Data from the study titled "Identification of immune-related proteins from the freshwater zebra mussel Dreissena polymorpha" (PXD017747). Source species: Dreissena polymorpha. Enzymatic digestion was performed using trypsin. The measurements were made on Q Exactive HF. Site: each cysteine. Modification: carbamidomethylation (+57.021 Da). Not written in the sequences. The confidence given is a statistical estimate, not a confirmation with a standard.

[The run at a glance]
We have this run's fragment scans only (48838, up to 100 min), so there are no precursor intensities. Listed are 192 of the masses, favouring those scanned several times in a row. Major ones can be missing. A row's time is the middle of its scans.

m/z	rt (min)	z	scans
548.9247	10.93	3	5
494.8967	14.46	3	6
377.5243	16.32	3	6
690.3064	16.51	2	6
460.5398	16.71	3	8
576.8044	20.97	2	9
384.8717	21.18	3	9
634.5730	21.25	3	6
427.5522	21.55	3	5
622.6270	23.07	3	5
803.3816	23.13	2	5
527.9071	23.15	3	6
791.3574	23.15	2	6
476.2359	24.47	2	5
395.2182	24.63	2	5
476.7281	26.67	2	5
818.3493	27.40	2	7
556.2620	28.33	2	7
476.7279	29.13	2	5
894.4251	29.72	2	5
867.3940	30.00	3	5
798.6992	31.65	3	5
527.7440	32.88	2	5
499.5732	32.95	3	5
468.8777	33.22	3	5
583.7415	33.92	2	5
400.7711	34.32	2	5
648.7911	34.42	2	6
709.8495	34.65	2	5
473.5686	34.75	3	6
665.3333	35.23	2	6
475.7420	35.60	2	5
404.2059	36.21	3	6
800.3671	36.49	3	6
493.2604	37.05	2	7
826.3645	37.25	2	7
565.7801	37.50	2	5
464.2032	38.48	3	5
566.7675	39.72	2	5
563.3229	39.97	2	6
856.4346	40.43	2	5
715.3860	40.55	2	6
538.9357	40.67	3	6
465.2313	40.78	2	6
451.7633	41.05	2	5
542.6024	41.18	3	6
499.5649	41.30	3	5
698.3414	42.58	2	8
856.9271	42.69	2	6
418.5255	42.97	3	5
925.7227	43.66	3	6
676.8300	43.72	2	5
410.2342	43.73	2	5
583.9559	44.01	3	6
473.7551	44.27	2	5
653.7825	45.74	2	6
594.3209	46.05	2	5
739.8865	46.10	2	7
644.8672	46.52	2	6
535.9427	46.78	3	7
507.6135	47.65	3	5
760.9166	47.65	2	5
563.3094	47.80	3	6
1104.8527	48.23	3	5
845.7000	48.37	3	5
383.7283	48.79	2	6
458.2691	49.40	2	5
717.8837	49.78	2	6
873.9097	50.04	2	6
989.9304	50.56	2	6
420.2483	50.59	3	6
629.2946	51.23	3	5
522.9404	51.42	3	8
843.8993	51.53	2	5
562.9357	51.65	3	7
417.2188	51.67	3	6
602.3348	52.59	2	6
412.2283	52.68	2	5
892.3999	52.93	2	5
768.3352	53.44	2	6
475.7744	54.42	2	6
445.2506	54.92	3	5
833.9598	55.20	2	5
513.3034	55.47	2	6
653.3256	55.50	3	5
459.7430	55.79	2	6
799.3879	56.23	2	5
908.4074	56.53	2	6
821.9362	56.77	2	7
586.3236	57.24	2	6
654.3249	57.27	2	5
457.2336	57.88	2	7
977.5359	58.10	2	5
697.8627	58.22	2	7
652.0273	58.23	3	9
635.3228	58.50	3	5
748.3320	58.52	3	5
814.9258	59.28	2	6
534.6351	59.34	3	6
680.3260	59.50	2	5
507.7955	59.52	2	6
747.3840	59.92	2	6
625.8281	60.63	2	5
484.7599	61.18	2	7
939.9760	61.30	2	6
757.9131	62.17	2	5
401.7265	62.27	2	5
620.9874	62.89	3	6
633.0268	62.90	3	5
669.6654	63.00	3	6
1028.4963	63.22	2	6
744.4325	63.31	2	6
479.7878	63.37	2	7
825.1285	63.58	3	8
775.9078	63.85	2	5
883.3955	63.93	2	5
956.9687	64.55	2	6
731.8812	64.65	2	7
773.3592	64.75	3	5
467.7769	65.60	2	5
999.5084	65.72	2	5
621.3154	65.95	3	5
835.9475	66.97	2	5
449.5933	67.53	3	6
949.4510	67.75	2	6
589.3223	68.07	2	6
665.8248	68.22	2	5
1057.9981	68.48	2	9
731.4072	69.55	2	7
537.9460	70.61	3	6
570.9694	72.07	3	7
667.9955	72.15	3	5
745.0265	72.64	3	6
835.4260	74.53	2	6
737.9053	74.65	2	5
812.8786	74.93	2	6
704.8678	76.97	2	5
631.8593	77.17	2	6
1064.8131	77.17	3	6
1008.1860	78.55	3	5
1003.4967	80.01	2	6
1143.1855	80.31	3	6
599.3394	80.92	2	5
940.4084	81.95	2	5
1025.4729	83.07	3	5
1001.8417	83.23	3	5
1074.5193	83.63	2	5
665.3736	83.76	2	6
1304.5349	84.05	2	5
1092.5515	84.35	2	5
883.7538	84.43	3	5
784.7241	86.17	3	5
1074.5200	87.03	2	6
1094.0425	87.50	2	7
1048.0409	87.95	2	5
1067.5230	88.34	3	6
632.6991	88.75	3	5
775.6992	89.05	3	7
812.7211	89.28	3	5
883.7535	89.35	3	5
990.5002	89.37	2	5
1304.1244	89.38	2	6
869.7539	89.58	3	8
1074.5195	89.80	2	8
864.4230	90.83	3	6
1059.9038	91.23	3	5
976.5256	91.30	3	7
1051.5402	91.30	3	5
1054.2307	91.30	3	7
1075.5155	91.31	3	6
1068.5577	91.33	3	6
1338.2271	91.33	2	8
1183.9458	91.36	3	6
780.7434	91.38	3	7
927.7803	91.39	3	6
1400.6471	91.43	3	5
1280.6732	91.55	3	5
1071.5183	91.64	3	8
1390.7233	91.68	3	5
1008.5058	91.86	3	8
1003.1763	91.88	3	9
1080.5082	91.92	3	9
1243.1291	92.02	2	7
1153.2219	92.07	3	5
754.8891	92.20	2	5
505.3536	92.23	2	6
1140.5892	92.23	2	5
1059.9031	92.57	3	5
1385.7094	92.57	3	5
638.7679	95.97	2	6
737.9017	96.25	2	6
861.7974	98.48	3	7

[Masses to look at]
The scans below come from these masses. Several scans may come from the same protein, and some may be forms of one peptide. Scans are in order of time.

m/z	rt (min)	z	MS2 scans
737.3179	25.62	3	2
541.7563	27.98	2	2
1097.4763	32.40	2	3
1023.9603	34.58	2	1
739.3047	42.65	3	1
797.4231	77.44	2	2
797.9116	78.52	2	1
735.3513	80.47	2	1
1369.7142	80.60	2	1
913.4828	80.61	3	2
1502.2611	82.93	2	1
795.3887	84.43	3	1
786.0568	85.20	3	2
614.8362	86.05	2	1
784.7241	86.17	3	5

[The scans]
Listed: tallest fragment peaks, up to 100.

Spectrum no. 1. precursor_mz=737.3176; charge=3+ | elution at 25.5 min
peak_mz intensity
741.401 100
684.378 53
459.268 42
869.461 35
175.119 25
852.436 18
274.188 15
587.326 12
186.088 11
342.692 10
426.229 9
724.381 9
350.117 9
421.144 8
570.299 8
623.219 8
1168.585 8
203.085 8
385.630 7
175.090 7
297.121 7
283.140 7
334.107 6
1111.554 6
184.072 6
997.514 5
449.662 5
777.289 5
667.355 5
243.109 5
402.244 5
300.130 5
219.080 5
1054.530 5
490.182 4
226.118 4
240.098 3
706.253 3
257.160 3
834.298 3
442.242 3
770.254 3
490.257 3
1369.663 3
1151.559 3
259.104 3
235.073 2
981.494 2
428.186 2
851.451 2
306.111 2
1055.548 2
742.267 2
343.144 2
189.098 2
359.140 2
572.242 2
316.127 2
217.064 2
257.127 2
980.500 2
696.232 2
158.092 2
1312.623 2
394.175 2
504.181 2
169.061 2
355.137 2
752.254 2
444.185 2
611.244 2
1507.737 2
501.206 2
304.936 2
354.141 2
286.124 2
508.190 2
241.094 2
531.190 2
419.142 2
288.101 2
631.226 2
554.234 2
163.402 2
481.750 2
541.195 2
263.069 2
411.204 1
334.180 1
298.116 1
What each peak is: 175.119: y1, 274.188: y2, 402.244: y3, 459.268: y4, 587.326: y5, 684.378: y6, 342.692: y6(2+), 741.401: y7, 869.461: y8, 997.514: y9, 1054.530: y10, 1111.554: y11, 1168.585: y12, 1312.623: y14, 1369.663: y15, 203.085: b2, 350.117: b3, 508.190: b5, 623.219: b6, 770.254: b7, 158.092: y1-17, 257.160: y2-17, 442.242: y4-17, 570.299: y5-17, 667.355: y6-17, 334.180: y6-17(2+), 724.381: y7-17, 852.436: y8-17, 980.500: y9-17, 1151.559: y12-17, 286.124: b3-64, 419.142: b4-18, 490.182: b5-18, 706.253: b7-64, 752.254: b7-18, 777.289: b8-64, 175.090: a2, 186.088: int. GQ, 217.064: int. M[Oxidation]S-18, 219.080: int. AM[Oxidation], 226.118: int. PQ, 235.073: int. M[Oxidation]S, 243.109: int. GGQ, 259.104: int. GGSG, 263.069: int. DM[Oxidation], 283.140: int. QGP, 288.101: int. AM[Oxidation]S-18, 300.130: int. GGGQ, 306.111: int. AM[Oxidation]S, 334.107: int. ADM[Oxidation]
Sequence: MAM[Oxidation]SADM[Oxidation]AGGSGGGQQGPQGQVR (70%) or M[Oxidation]AMSADM[Oxidation]AGGSGGGQQGPQGQVR (30%)
Positional isomers that this scan does not fully resolve.

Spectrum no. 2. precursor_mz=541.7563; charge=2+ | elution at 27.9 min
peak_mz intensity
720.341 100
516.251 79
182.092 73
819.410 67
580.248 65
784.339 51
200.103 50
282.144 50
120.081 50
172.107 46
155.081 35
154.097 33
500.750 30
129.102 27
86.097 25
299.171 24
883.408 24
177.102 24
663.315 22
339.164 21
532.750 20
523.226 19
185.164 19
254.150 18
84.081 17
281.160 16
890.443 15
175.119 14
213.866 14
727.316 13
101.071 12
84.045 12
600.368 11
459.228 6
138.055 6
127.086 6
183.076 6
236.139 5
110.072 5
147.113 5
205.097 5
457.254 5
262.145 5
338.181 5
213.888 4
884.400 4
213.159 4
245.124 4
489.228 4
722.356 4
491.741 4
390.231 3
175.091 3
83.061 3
What each peak is: 175.119: y1, 523.226: y5, 580.248: y6, 727.316: y7, 784.339: y8, 883.408: y9, 200.103: b2, 299.171: b3, 245.124: y2-17, 459.228: y5-64, 516.251: y6-64, 663.315: y7-64, 720.341: y8-64, 819.410: y9-64, 890.443: y10-64, 182.092: b2-18, 183.076: b2-17, 281.160: b3-18, 282.144: b3-17, 338.181: b4-18, 339.164: b4-17, 101.071: a1, 172.107: a2, 532.750: precursor-18(2+), 177.102: int. GF-28, 205.097: int. GF, 84.045: immonium Q-17, 120.081: immonium F
Sequence: QAVGFGGGM[Oxidation]SR (99%)

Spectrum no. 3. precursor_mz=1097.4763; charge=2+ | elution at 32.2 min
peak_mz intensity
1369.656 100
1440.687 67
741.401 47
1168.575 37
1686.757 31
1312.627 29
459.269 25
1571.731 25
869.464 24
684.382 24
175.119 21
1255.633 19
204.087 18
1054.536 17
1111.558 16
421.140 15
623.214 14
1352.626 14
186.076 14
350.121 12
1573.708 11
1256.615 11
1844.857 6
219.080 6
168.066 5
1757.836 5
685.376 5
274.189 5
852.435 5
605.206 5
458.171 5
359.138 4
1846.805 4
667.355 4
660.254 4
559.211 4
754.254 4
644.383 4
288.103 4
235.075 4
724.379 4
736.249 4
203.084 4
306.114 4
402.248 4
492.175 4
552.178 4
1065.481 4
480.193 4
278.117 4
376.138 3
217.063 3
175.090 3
What each peak is: 175.119: y1, 274.189: y2, 402.248: y3, 459.269: y4, 684.382: y6, 741.401: y7, 869.464: y8, 1054.536: y10, 1111.558: y11, 1168.575: y12, 1255.633: y13, 1312.627: y14, 1369.656: y15, 1440.687: y16, 1571.731: y17, 1686.757: y18, 1844.857: y20, 203.084: b2, 350.121: b3, 623.214: b6, 754.254: b7, 667.355: y6-17, 724.379: y7-17, 852.435: y8-17, 1352.626: y15-17, 605.206: b6-18, 736.249: b7-18, 175.090: a2, 1065.481: precursor-64(2+), 217.063: int. M[Oxidation]S-18, 219.080: int. AM[Oxidation], 235.075: int. M[Oxidation]S, 288.103: int. AM[Oxidation]S-18, 306.114: int. AM[Oxidation]S, 421.140: int. M[Oxidation]SAD
Sequence: MAM[Oxidation]SADMAGGSGGGQQGPQGQVR (70%) or M[Oxidation]AMSADMAGGSGGGQQGPQGQVR (30%)
Positional isomers that this scan does not fully resolve.

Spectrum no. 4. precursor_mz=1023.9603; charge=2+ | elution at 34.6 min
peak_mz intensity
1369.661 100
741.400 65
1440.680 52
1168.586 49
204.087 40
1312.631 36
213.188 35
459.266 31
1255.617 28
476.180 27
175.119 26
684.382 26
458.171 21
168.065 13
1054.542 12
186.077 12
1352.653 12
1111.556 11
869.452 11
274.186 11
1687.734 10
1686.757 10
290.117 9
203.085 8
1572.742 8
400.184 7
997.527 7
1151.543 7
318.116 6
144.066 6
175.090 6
What each peak is: 175.119: y1, 274.186: y2, 459.266: y4, 684.382: y6, 741.400: y7, 869.452: y8, 997.527: y9, 1054.542: y10, 1111.556: y11, 1168.586: y12, 1255.617: y13, 1312.631: y14, 1369.661: y15, 1440.680: y16, 1686.757: y18, 203.085: b2, 290.117: b3, 476.180: b5, 1151.543: y12-17, 1352.653: y15-17, 458.171: b5-18, 175.090: a2
Sequence: AMSADMAGGSGGGQQGPQGQVR (99%)

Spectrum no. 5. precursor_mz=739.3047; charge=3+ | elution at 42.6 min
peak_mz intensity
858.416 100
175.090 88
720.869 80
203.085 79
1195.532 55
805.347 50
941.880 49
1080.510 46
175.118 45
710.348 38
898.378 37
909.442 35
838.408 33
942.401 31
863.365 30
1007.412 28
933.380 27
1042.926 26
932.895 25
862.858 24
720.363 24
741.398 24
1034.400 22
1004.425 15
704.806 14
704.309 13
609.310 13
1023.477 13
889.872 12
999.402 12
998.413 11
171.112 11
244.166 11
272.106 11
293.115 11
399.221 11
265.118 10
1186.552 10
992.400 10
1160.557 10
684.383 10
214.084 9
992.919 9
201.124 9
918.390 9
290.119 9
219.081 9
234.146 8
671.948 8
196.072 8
What each peak is: nothing assigned
Sequence: unknown

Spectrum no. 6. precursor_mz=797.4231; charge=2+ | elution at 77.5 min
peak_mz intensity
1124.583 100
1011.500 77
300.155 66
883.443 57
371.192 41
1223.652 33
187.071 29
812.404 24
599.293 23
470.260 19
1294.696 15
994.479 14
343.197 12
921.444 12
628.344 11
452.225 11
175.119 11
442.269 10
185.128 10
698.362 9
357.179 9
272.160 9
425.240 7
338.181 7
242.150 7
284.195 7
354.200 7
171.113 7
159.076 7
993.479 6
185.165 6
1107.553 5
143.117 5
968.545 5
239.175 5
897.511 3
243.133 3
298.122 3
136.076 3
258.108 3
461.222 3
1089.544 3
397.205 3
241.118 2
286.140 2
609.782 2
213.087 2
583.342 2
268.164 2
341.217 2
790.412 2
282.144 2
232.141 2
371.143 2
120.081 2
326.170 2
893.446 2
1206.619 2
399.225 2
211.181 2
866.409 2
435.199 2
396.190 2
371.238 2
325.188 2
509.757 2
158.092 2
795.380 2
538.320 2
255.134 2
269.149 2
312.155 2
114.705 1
What each peak is: 175.119: y1, 338.181: y2, 452.225: y3, 599.293: y4, 698.362: y5, 812.404: y6, 883.443: y7, 1011.500: y8, 1124.583: y9, 1223.652: y10, 1294.696: y11, 187.071: b2, 300.155: b3, 371.192: b4, 470.260: b5, 583.342: b6, 158.092: y1-17, 435.199: y3-17, 795.380: y6-17, 866.409: y7-17, 994.479: y8-17, 1107.553: y9-17, 1206.619: y10-17, 282.144: b3-18, 159.076: a2, 272.160: a3, 343.197: a4, 442.269: a5, 143.117: int. AV-28, 171.113: int. AV, 185.128: int. LA, 242.150: int. IQ, 243.133: int. EL, 284.195: int. LAV, 341.217: int. VIQ, 120.081: immonium F, 136.076: immonium Y
Sequence: GELAVIQANVFNYR (99%)

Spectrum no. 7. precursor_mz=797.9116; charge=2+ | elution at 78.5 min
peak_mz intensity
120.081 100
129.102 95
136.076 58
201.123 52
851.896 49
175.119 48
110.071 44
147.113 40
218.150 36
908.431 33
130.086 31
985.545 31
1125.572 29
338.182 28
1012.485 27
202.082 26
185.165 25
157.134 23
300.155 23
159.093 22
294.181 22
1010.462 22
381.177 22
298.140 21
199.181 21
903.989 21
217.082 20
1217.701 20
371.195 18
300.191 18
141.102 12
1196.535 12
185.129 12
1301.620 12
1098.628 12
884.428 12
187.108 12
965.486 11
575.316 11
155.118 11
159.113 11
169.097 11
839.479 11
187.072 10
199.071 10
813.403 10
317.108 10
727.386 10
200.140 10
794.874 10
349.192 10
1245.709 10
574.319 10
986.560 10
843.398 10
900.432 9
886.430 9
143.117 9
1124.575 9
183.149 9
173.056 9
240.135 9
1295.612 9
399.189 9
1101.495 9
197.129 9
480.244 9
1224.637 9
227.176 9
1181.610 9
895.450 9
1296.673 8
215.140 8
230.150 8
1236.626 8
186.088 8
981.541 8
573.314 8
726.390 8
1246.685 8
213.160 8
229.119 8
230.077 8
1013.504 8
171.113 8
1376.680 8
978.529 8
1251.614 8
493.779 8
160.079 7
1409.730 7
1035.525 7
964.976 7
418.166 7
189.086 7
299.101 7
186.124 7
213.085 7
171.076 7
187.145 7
Relative to scan 6, this peptide measures about 0.98 Da heavier. Recurring here: that scan's b2, b3, b4, y1 and y2. Moved by the same mass: scan 6's y7 to 884.428, y8 to 1012.485, y9 to 1125.572, y10 to 1224.637.
What each peak is: 175.119: y1, 338.182: y2, 884.428: y7, 1012.485: y8, 1125.572: y9, 1224.637: y10, 187.072: b2, 300.155: b3, 371.195: b4, 978.529: b10-17, 120.081: immonium F, 136.076: immonium Y
Sequence: GELAVIQANVFN[Deamidated]YR (55%) or GELAVIQAN[Deamidated]VFNYR (40%)
Positional isomers that this scan does not fully resolve.

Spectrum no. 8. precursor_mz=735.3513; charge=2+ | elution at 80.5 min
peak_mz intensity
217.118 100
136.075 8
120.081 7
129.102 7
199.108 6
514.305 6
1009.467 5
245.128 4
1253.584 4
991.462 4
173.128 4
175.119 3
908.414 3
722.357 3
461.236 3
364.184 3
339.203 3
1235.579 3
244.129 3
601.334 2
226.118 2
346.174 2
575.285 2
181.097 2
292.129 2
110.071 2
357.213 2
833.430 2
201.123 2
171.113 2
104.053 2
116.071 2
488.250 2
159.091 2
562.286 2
What each peak is: 217.118: y2, 364.184: y3, 461.236: y4, 562.286: y5, 244.129: b2, 357.213: b3, 575.285: b5, 722.357: b6, 908.414: b8, 1009.467: b9, 1253.584: b11, 199.108: y2-18, 346.174: y3-18, 226.118: b2-18, 339.203: b3-18, 991.462: b9-18, 1235.579: b11-18, 173.128: int. LS-28, 201.123: int. LS, 245.128: int. PF, 104.053: immonium M, 120.081: immonium F
Sequence: DKLSMFGETPFPT (99%)

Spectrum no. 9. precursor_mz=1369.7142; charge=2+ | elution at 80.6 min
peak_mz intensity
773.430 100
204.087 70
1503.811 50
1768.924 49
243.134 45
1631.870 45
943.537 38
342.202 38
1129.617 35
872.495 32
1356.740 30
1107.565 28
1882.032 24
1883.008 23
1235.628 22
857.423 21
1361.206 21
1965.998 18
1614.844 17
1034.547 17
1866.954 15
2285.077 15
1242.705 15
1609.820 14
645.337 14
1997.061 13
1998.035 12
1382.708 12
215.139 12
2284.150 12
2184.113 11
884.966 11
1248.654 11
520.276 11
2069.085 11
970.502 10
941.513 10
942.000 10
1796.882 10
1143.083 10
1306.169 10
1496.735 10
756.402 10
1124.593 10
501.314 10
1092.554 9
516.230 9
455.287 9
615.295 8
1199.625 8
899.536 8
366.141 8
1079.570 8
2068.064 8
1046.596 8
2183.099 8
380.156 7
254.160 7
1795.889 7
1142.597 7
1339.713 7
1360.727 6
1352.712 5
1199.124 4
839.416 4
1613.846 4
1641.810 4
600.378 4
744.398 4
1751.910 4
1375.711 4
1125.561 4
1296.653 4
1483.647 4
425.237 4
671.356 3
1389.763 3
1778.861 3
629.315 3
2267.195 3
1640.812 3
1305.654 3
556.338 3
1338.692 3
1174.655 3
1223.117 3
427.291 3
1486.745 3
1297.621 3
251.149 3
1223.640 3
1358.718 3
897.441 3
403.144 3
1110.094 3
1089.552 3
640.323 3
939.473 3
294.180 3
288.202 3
What each peak is: 294.180: y2, 520.276: y4, 773.430: y6, 872.495: y7, 943.537: y8, 1129.617: y9, 1242.705: y10, 1356.740: y11, 1503.811: y12, 1631.870: y13, 1768.924: y14, 884.966: y14(2+), 1882.032: y15, 941.513: y15(2+), 1997.061: y16, 2068.064: y17, 1034.547: y17(2+), 2183.099: y18, 2284.150: y19, 1142.597: y19(2+), 1199.124: y20(2+), 1248.654: y21(2+), 243.134: b2, 342.202: b3, 455.287: b4, 556.338: b5, 671.356: b6, 857.423: b8, 970.502: b9, 1107.565: b10, 1235.628: b11, 1382.708: b12, 1496.735: b13, 1609.820: b14, 1795.889: b15, 1866.954: b16, 1965.998: b17, 1110.094: b19(2+), 1223.117: b21(2+), 1296.653: b22(2+), 756.402: y6-17, 1339.713: y11-17, 1613.846: y13-18, 1614.844: y13-17, 1751.910: y14-17, 839.416: b8-18, 1089.552: b10-18, 1778.861: b15-17, 215.139: a2, 427.291: a4, 1079.570: a10, 1360.727: precursor-18(2+), 1361.206: precursor-17(2+), 251.149: int. LH, 254.160: int. PR, 403.144: int. TDAD, 1199.625: y20(2+) 13C, 1796.882: b15 13C, 2069.085: y17 13C, 2184.113: y18 13C
Sequence: LEVLTDADLHQFNLWAVPRPEFK (99%)

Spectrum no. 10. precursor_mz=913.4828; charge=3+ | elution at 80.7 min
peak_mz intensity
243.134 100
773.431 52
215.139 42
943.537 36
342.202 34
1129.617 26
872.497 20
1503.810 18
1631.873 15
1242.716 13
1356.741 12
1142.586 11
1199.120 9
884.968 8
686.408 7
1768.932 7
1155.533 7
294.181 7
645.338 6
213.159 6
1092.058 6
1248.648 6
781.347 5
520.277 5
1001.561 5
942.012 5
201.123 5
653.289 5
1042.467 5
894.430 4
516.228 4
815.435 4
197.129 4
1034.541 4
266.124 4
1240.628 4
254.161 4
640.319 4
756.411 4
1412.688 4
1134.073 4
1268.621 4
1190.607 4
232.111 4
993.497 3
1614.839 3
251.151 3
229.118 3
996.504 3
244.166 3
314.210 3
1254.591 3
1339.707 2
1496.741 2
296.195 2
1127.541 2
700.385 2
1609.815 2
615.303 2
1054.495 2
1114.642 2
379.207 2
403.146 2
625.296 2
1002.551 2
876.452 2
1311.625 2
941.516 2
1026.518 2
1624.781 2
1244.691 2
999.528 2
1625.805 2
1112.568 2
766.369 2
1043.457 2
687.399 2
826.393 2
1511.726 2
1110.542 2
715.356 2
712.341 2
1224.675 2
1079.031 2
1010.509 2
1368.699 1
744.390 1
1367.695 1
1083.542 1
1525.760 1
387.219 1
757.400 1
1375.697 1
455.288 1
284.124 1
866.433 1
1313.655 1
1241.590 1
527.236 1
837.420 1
The same neutral mass as scan 9, in a different charge state and at about the same time. Shared peaks include that scan's y13, y14, y14(2+), y15(2+), y17(2+), y19(2+), y20(2+) and y21(2+).
What each peak is: 294.181: y2, 520.277: y4, 773.431: y6, 387.219: y6(2+), 872.497: y7, 943.537: y8, 1129.617: y9, 1356.741: y11, 1503.810: y12, 1631.873: y13, 1768.932: y14, 884.968: y14(2+), 941.516: y15(2+), 1034.541: y17(2+), 1092.058: y18(2+), 1142.586: y19(2+), 1199.120: y20(2+), 1248.648: y21(2+), 243.134: b2, 342.202: b3, 455.288: b4, 1496.741: b13, 1609.815: b14, 756.411: y6-17, 1339.707: y11-17, 1614.839: y13-17, 876.452: y14-17(2+), 1083.542: y18-17(2+), 1134.073: y19-17(2+), 1190.607: y20-17(2+), 215.139: a2, 314.210: a3, 197.129: int. VP, 201.123: int. EV-28, 213.159: int. VL, 229.118: int. EV, 251.151: int. LH, 254.161: int. PR, 266.124: int. HQ, 379.207: int. LHQ, 403.146: int. TDAD, 527.236: int. HQFN
Sequence: LEVLTDADLHQFNLWAVPRPEFK (99%)

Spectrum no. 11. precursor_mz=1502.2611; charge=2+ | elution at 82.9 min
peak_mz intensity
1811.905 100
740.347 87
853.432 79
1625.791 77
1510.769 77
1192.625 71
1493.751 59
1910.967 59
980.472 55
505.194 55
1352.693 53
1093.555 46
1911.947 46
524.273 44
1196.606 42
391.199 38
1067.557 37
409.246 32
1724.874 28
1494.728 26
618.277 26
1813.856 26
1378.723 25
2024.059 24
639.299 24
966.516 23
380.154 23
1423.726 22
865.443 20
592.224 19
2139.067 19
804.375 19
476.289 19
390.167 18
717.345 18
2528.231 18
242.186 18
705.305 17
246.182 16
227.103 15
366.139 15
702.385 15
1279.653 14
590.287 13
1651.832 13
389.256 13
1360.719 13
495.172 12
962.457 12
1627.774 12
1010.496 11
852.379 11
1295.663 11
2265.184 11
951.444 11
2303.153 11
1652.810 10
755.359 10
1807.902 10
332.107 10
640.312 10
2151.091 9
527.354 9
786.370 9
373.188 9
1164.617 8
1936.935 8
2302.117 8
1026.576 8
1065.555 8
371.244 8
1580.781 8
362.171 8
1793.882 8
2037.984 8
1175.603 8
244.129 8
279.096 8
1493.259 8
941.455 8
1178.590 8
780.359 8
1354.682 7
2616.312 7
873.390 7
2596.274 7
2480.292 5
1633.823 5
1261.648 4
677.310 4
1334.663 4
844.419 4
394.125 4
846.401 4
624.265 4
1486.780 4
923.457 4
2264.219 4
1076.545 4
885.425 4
What each peak is: 246.182: y2, 409.246: y3, 524.273: y4, 639.299: y5, 740.347: y6, 853.432: y7, 966.516: y8, 1067.557: y9, 1196.606: y10, 1295.663: y11, 1352.693: y12, 1423.726: y13, 1510.769: y14, 1625.791: y15, 1724.874: y16, 1811.905: y17, 1910.967: y18, 2024.059: y19, 2139.067: y20, 2302.117: y21, 2528.231: y23, 242.186: b2, 389.256: b3, 476.289: b4, 702.385: b6, 865.443: b7, 980.472: b8, 1093.555: b9, 1192.625: b10, 1279.653: b11, 1378.723: b12, 1493.751: b13, 1580.781: b14, 1651.832: b15, 1807.902: b17, 1936.935: b18, 2037.984: b19, 2151.091: b20, 1178.590: y10-18, 1793.882: y17-18, 371.244: b3-18, 962.457: b8-18, 1076.545: b9-17, 1175.603: b10-17, 1261.648: b11-18, 1360.719: b12-18, 1633.823: b15-18, 846.401: b16-17(2+), 1010.496: b19-18(2+), 1493.259: precursor-18(2+), 227.103: int. PE, 279.096: int. YD, 332.107: int. TDD, 390.167: int. PEY, 394.125: int. DDY, 495.172: int. TDDY, 505.194: int. PEYD, 618.277: int. PEYDI, 717.345: int. PEYDIV
Sequence: LKFSPEYDIVSVDSAGVETIITDDYVK (99%)

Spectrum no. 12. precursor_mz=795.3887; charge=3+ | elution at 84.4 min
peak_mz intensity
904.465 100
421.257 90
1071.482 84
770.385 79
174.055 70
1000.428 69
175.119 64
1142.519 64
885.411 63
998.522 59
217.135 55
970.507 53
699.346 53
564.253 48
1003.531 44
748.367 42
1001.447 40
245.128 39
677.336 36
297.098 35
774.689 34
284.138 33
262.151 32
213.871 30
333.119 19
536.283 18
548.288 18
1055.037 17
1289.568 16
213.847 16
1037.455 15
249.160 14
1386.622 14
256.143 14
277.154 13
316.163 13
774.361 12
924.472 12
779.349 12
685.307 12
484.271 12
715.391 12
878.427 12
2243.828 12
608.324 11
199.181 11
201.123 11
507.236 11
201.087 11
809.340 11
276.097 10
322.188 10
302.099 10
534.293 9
What each peak is: 175.119: y1, 322.188: y2, 421.257: y3, 536.283: y4, 699.346: y5, 770.385: y6, 885.411: y7, 1000.428: y8, 1071.482: y9, 1142.519: y10, 1289.568: y11, 1386.622: y12, 1055.037: y18(2+), 276.097: b2, 333.119: b3, 715.391: b6, 998.522: b8, 548.288: b9(2+), 685.307: y12-17(2+), 217.135: int. PF-28, 245.128: int. PF, 256.143: int. PW-28, 284.138: int. PW, 302.099: int. ADD, 316.163: int. PFA
Sequence: GW[Dioxidation]GIIRPWPFAADDAYDVFR (90%)

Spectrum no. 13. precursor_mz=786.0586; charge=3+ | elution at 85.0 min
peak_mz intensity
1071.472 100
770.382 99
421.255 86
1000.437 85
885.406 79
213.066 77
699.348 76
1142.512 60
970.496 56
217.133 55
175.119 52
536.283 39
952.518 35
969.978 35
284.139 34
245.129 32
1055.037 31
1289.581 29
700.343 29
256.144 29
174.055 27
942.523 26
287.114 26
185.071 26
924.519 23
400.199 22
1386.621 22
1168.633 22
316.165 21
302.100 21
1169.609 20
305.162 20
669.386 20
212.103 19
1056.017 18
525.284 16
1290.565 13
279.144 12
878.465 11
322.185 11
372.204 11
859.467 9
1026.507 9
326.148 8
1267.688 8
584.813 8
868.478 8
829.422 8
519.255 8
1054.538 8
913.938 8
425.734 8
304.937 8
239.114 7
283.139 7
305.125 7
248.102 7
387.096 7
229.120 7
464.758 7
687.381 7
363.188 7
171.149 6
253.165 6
Against scan 12, the neutral mass is about 27.99 Da lighter. Recurring here: scan 12's y6, y7, y8, y9, y10, y11, y12 and y18(2+). Moved by the same mass: scan 12's b2 to 248.102, b3 to 305.125.
What each peak is: 175.119: y1, 322.185: y2, 421.255: y3, 536.283: y4, 699.348: y5, 770.382: y6, 885.406: y7, 1000.437: y8, 1071.472: y9, 1142.512: y10, 1289.581: y11, 1386.621: y12, 969.978: y16(2+), 1026.507: y17(2+), 1055.037: y18(2+), 248.102: b2, 305.125: b3, 305.162: y2-17, 519.255: y4-17, 287.114: b3-18, 400.199: b4-18, 669.386: b6-18, 952.518: b8-18, 525.284: b9-18(2+), 1267.688: b11-18, 217.133: int. PF-28, 245.129: int. PF, 256.144: int. PW-28, 284.139: int. PW, 302.100: int. ADD, 316.165: int. PFA
Sequence: GW[Trp->Kynurenin]GIIRPWPFAADDAYDVFR (90%)

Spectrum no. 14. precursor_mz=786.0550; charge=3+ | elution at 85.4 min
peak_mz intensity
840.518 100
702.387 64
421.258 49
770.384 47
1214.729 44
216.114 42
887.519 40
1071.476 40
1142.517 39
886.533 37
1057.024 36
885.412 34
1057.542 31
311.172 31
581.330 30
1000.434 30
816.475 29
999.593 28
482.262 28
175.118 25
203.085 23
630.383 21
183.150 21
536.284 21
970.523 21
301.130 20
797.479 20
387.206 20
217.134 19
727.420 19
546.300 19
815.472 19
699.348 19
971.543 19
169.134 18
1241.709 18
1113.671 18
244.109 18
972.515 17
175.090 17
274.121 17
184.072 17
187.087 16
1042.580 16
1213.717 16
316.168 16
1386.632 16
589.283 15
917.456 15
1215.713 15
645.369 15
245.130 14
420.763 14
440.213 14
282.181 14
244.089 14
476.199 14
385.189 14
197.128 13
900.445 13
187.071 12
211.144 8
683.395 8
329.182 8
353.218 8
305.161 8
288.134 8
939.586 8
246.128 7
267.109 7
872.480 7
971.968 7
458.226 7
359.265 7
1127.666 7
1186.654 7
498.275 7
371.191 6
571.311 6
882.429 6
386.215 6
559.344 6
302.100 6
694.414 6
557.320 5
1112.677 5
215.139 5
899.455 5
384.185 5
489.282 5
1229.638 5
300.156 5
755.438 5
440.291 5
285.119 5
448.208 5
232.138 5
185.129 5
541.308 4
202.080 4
The same precursor as scan 13 and at about the same time. A modification may sit on another residue here, which would move the fragments between the two sites. Recurring here: that scan's y4, y5, y6, y7, y8, y9, y10 and y12.
What each peak is: 175.118: y1, 421.258: y3, 536.284: y4, 699.348: y5, 770.384: y6, 885.412: y7, 1000.434: y8, 1071.476: y9, 1142.517: y10, 1386.632: y12, 971.968: y16(2+), 1057.024: y18(2+), 244.109: b2, 301.130: b3, 683.395: b6, 970.523: b8, 305.161: y2-17, 216.114: a2, 302.100: int. ADD, 316.168: int. PFA, 385.189: int. PW[Trp->Kynurenin]P, 387.206: int. PFAA, 557.320: int. IRPW[Trp->Kynurenin]
Sequence: GWGIIRPW[Trp->Kynurenin]PFAADDAYDVFR (85%)

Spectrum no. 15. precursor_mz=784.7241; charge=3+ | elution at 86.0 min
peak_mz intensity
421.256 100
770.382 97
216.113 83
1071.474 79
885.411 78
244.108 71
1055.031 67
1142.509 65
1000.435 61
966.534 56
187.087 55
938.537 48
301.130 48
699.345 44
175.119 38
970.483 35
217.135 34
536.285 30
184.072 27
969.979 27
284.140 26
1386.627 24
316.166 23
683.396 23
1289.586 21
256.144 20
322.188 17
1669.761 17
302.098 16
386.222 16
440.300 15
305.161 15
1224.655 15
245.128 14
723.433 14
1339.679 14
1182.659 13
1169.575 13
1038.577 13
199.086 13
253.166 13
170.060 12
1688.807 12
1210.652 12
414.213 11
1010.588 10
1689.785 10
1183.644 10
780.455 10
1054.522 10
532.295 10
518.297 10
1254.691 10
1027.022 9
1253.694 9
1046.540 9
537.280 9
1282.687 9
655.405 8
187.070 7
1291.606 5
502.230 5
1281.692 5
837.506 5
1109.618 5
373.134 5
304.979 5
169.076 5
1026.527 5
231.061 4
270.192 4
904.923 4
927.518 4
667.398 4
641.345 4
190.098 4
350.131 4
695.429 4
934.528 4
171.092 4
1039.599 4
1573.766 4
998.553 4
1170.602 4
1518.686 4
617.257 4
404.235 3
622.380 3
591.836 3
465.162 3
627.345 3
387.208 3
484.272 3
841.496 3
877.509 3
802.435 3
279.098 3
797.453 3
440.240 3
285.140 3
Compared with scan 14, this peptide measures about 3.99 Da lighter. Shared peaks include scan 14's y4, y5, y6, y7, y8, y9, y10 and y12. Shifted by that mass, divided by the ion's charge: scan 14's b8 to 966.534, y16(2+) to 969.979, y18(2+) to 1055.031.
What each peak is: 175.119: y1, 322.188: y2, 421.256: y3, 536.285: y4, 699.345: y5, 770.382: y6, 885.411: y7, 1000.435: y8, 1071.474: y9, 1142.509: y10, 1289.586: y11, 1386.627: y12, 1669.761: y14, 969.979: y16(2+), 1026.527: y17(2+), 1055.031: y18(2+), 244.108: b2, 301.130: b3, 414.213: b4, 683.396: b6, 780.455: b7, 966.534: b8, 532.295: b9(2+), 1210.652: b10, 1281.692: b11, 641.345: b11(2+), 305.161: y2-17, 404.235: y3-17, 904.923: y15-17(2+), 216.113: a2, 655.405: a6, 938.537: a8, 1182.659: a10, 1253.694: a11, 187.070: int. AD, 217.135: int. PF-28, 231.061: int. DD, 245.128: int. PF, 256.144: int. PW-28, 270.192: int. IR, 279.098: int. YD, 284.140: int. PW, 302.098: int. ADD, 316.166: int. PFA, 373.134: int. AADD, 440.240: int. RPW, 440.300: int. GIIR, 465.162: int. DDAY, 502.230: int. PFAAD, 617.257: int. PFAADD, 970.483: y16(2+) 13C, 1027.022: y17(2+) 13C, 1254.691: a11 13C
Sequence: GWGIIRPWPFAADDAYDVFR (99%)

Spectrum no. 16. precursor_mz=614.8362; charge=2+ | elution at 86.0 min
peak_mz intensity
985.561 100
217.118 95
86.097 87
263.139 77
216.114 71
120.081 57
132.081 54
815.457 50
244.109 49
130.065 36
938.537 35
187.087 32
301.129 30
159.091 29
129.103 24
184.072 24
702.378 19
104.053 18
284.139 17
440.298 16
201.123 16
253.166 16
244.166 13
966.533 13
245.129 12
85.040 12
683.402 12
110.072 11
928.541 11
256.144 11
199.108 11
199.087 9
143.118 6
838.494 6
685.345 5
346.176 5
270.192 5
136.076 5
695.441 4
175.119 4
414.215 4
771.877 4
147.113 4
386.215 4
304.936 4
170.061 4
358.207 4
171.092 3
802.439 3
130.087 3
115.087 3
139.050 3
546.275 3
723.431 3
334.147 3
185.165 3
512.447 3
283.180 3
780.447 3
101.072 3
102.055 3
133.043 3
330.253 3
Relative to scan 15, this peptide measures about 1123.49 Da lighter. Recurring here: that scan's b2, b3, b4, b6, b7 and b8. Moved by the same mass: scan 15's y12 to 263.139 (y2 here), y14 to 546.275 (y4 here).
What each peak is: 263.139: y2, 546.275: y4, 702.378: y5, 815.457: y6, 928.541: y7, 985.561: y8, 244.109: b2, 301.129: b3, 414.215: b4, 683.402: b6, 780.447: b7, 966.533: b8, 245.129: y2-18, 685.345: y5-17, 216.114: a2, 938.537: a8, 256.144: int. PW-28, 270.192: int. IR, 284.139: int. PW, 440.298: int. GIIR, 86.097: immonium L/I, 120.081: immonium F, 159.091: immonium W
Sequence: GWGIIRPWPF (99%)

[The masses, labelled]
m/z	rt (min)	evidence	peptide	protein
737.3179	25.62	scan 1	MAM[Oxidation]SADM[Oxidation]AGGSGGGQQGPQGQVR (site uncertain)	Uncharacterized protein (A0A9D4K9F4)
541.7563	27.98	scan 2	QAVGFGGGM[Oxidation]SR	Uncharacterized protein (A0A9D4K9F4)
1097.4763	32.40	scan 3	MAM[Oxidation]SADMAGGSGGGQQGPQGQVR (site uncertain)	Uncharacterized protein (A0A9D4K9F4)
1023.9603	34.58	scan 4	AMSADMAGGSGGGQQGPQGQVR	Uncharacterized protein (A0A9D4K9F4)
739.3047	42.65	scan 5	not assigned	-
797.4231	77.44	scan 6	GELAVIQANVFNYR	Uncharacterized protein (A0A9D4K9F4)
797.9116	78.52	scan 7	GELAVIQANVFN[Deamidated]YR (site uncertain)	Uncharacterized protein (A0A9D4K9F4)
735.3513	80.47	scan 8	DKLSMFGETPFPT	Uncharacterized protein (A0A9D4K9F4)
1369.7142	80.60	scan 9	LEVLTDADLHQFNLWAVPRPEFK	Uncharacterized protein (A0A9D4K9F4)
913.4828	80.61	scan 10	LEVLTDADLHQFNLWAVPRPEFK	Uncharacterized protein (A0A9D4K9F4)
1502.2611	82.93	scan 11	LKFSPEYDIVSVDSAGVETIITDDYVK	Uncharacterized protein (A0A9D4K9F4)
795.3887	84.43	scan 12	GW[Dioxidation]GIIRPWPFAADDAYDVFR	Uncharacterized protein (A0A9D4K9F4)
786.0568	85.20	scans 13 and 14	GW[Trp->Kynurenin]GIIRPWPFAADDAYDVFR	Uncharacterized protein (A0A9D4K9F4)
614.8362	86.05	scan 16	GWGIIRPWPF	Uncharacterized protein (A0A9D4K9F4)
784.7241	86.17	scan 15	GWGIIRPWPFAADDAYDVFR	Uncharacterized protein (A0A9D4K9F4)

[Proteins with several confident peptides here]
- Scans 1, 2, 3, 4, 6, 7, 8, 9, 10, 11, 12, 13, 14, 15 and 16: 9 peptides of Uncharacterized protein (DPMN_108715, A0A9D4K9F4). These scans cover residues 658-670, 672-691, 695-751, 824-837 and 849-875 of its 1146 residues.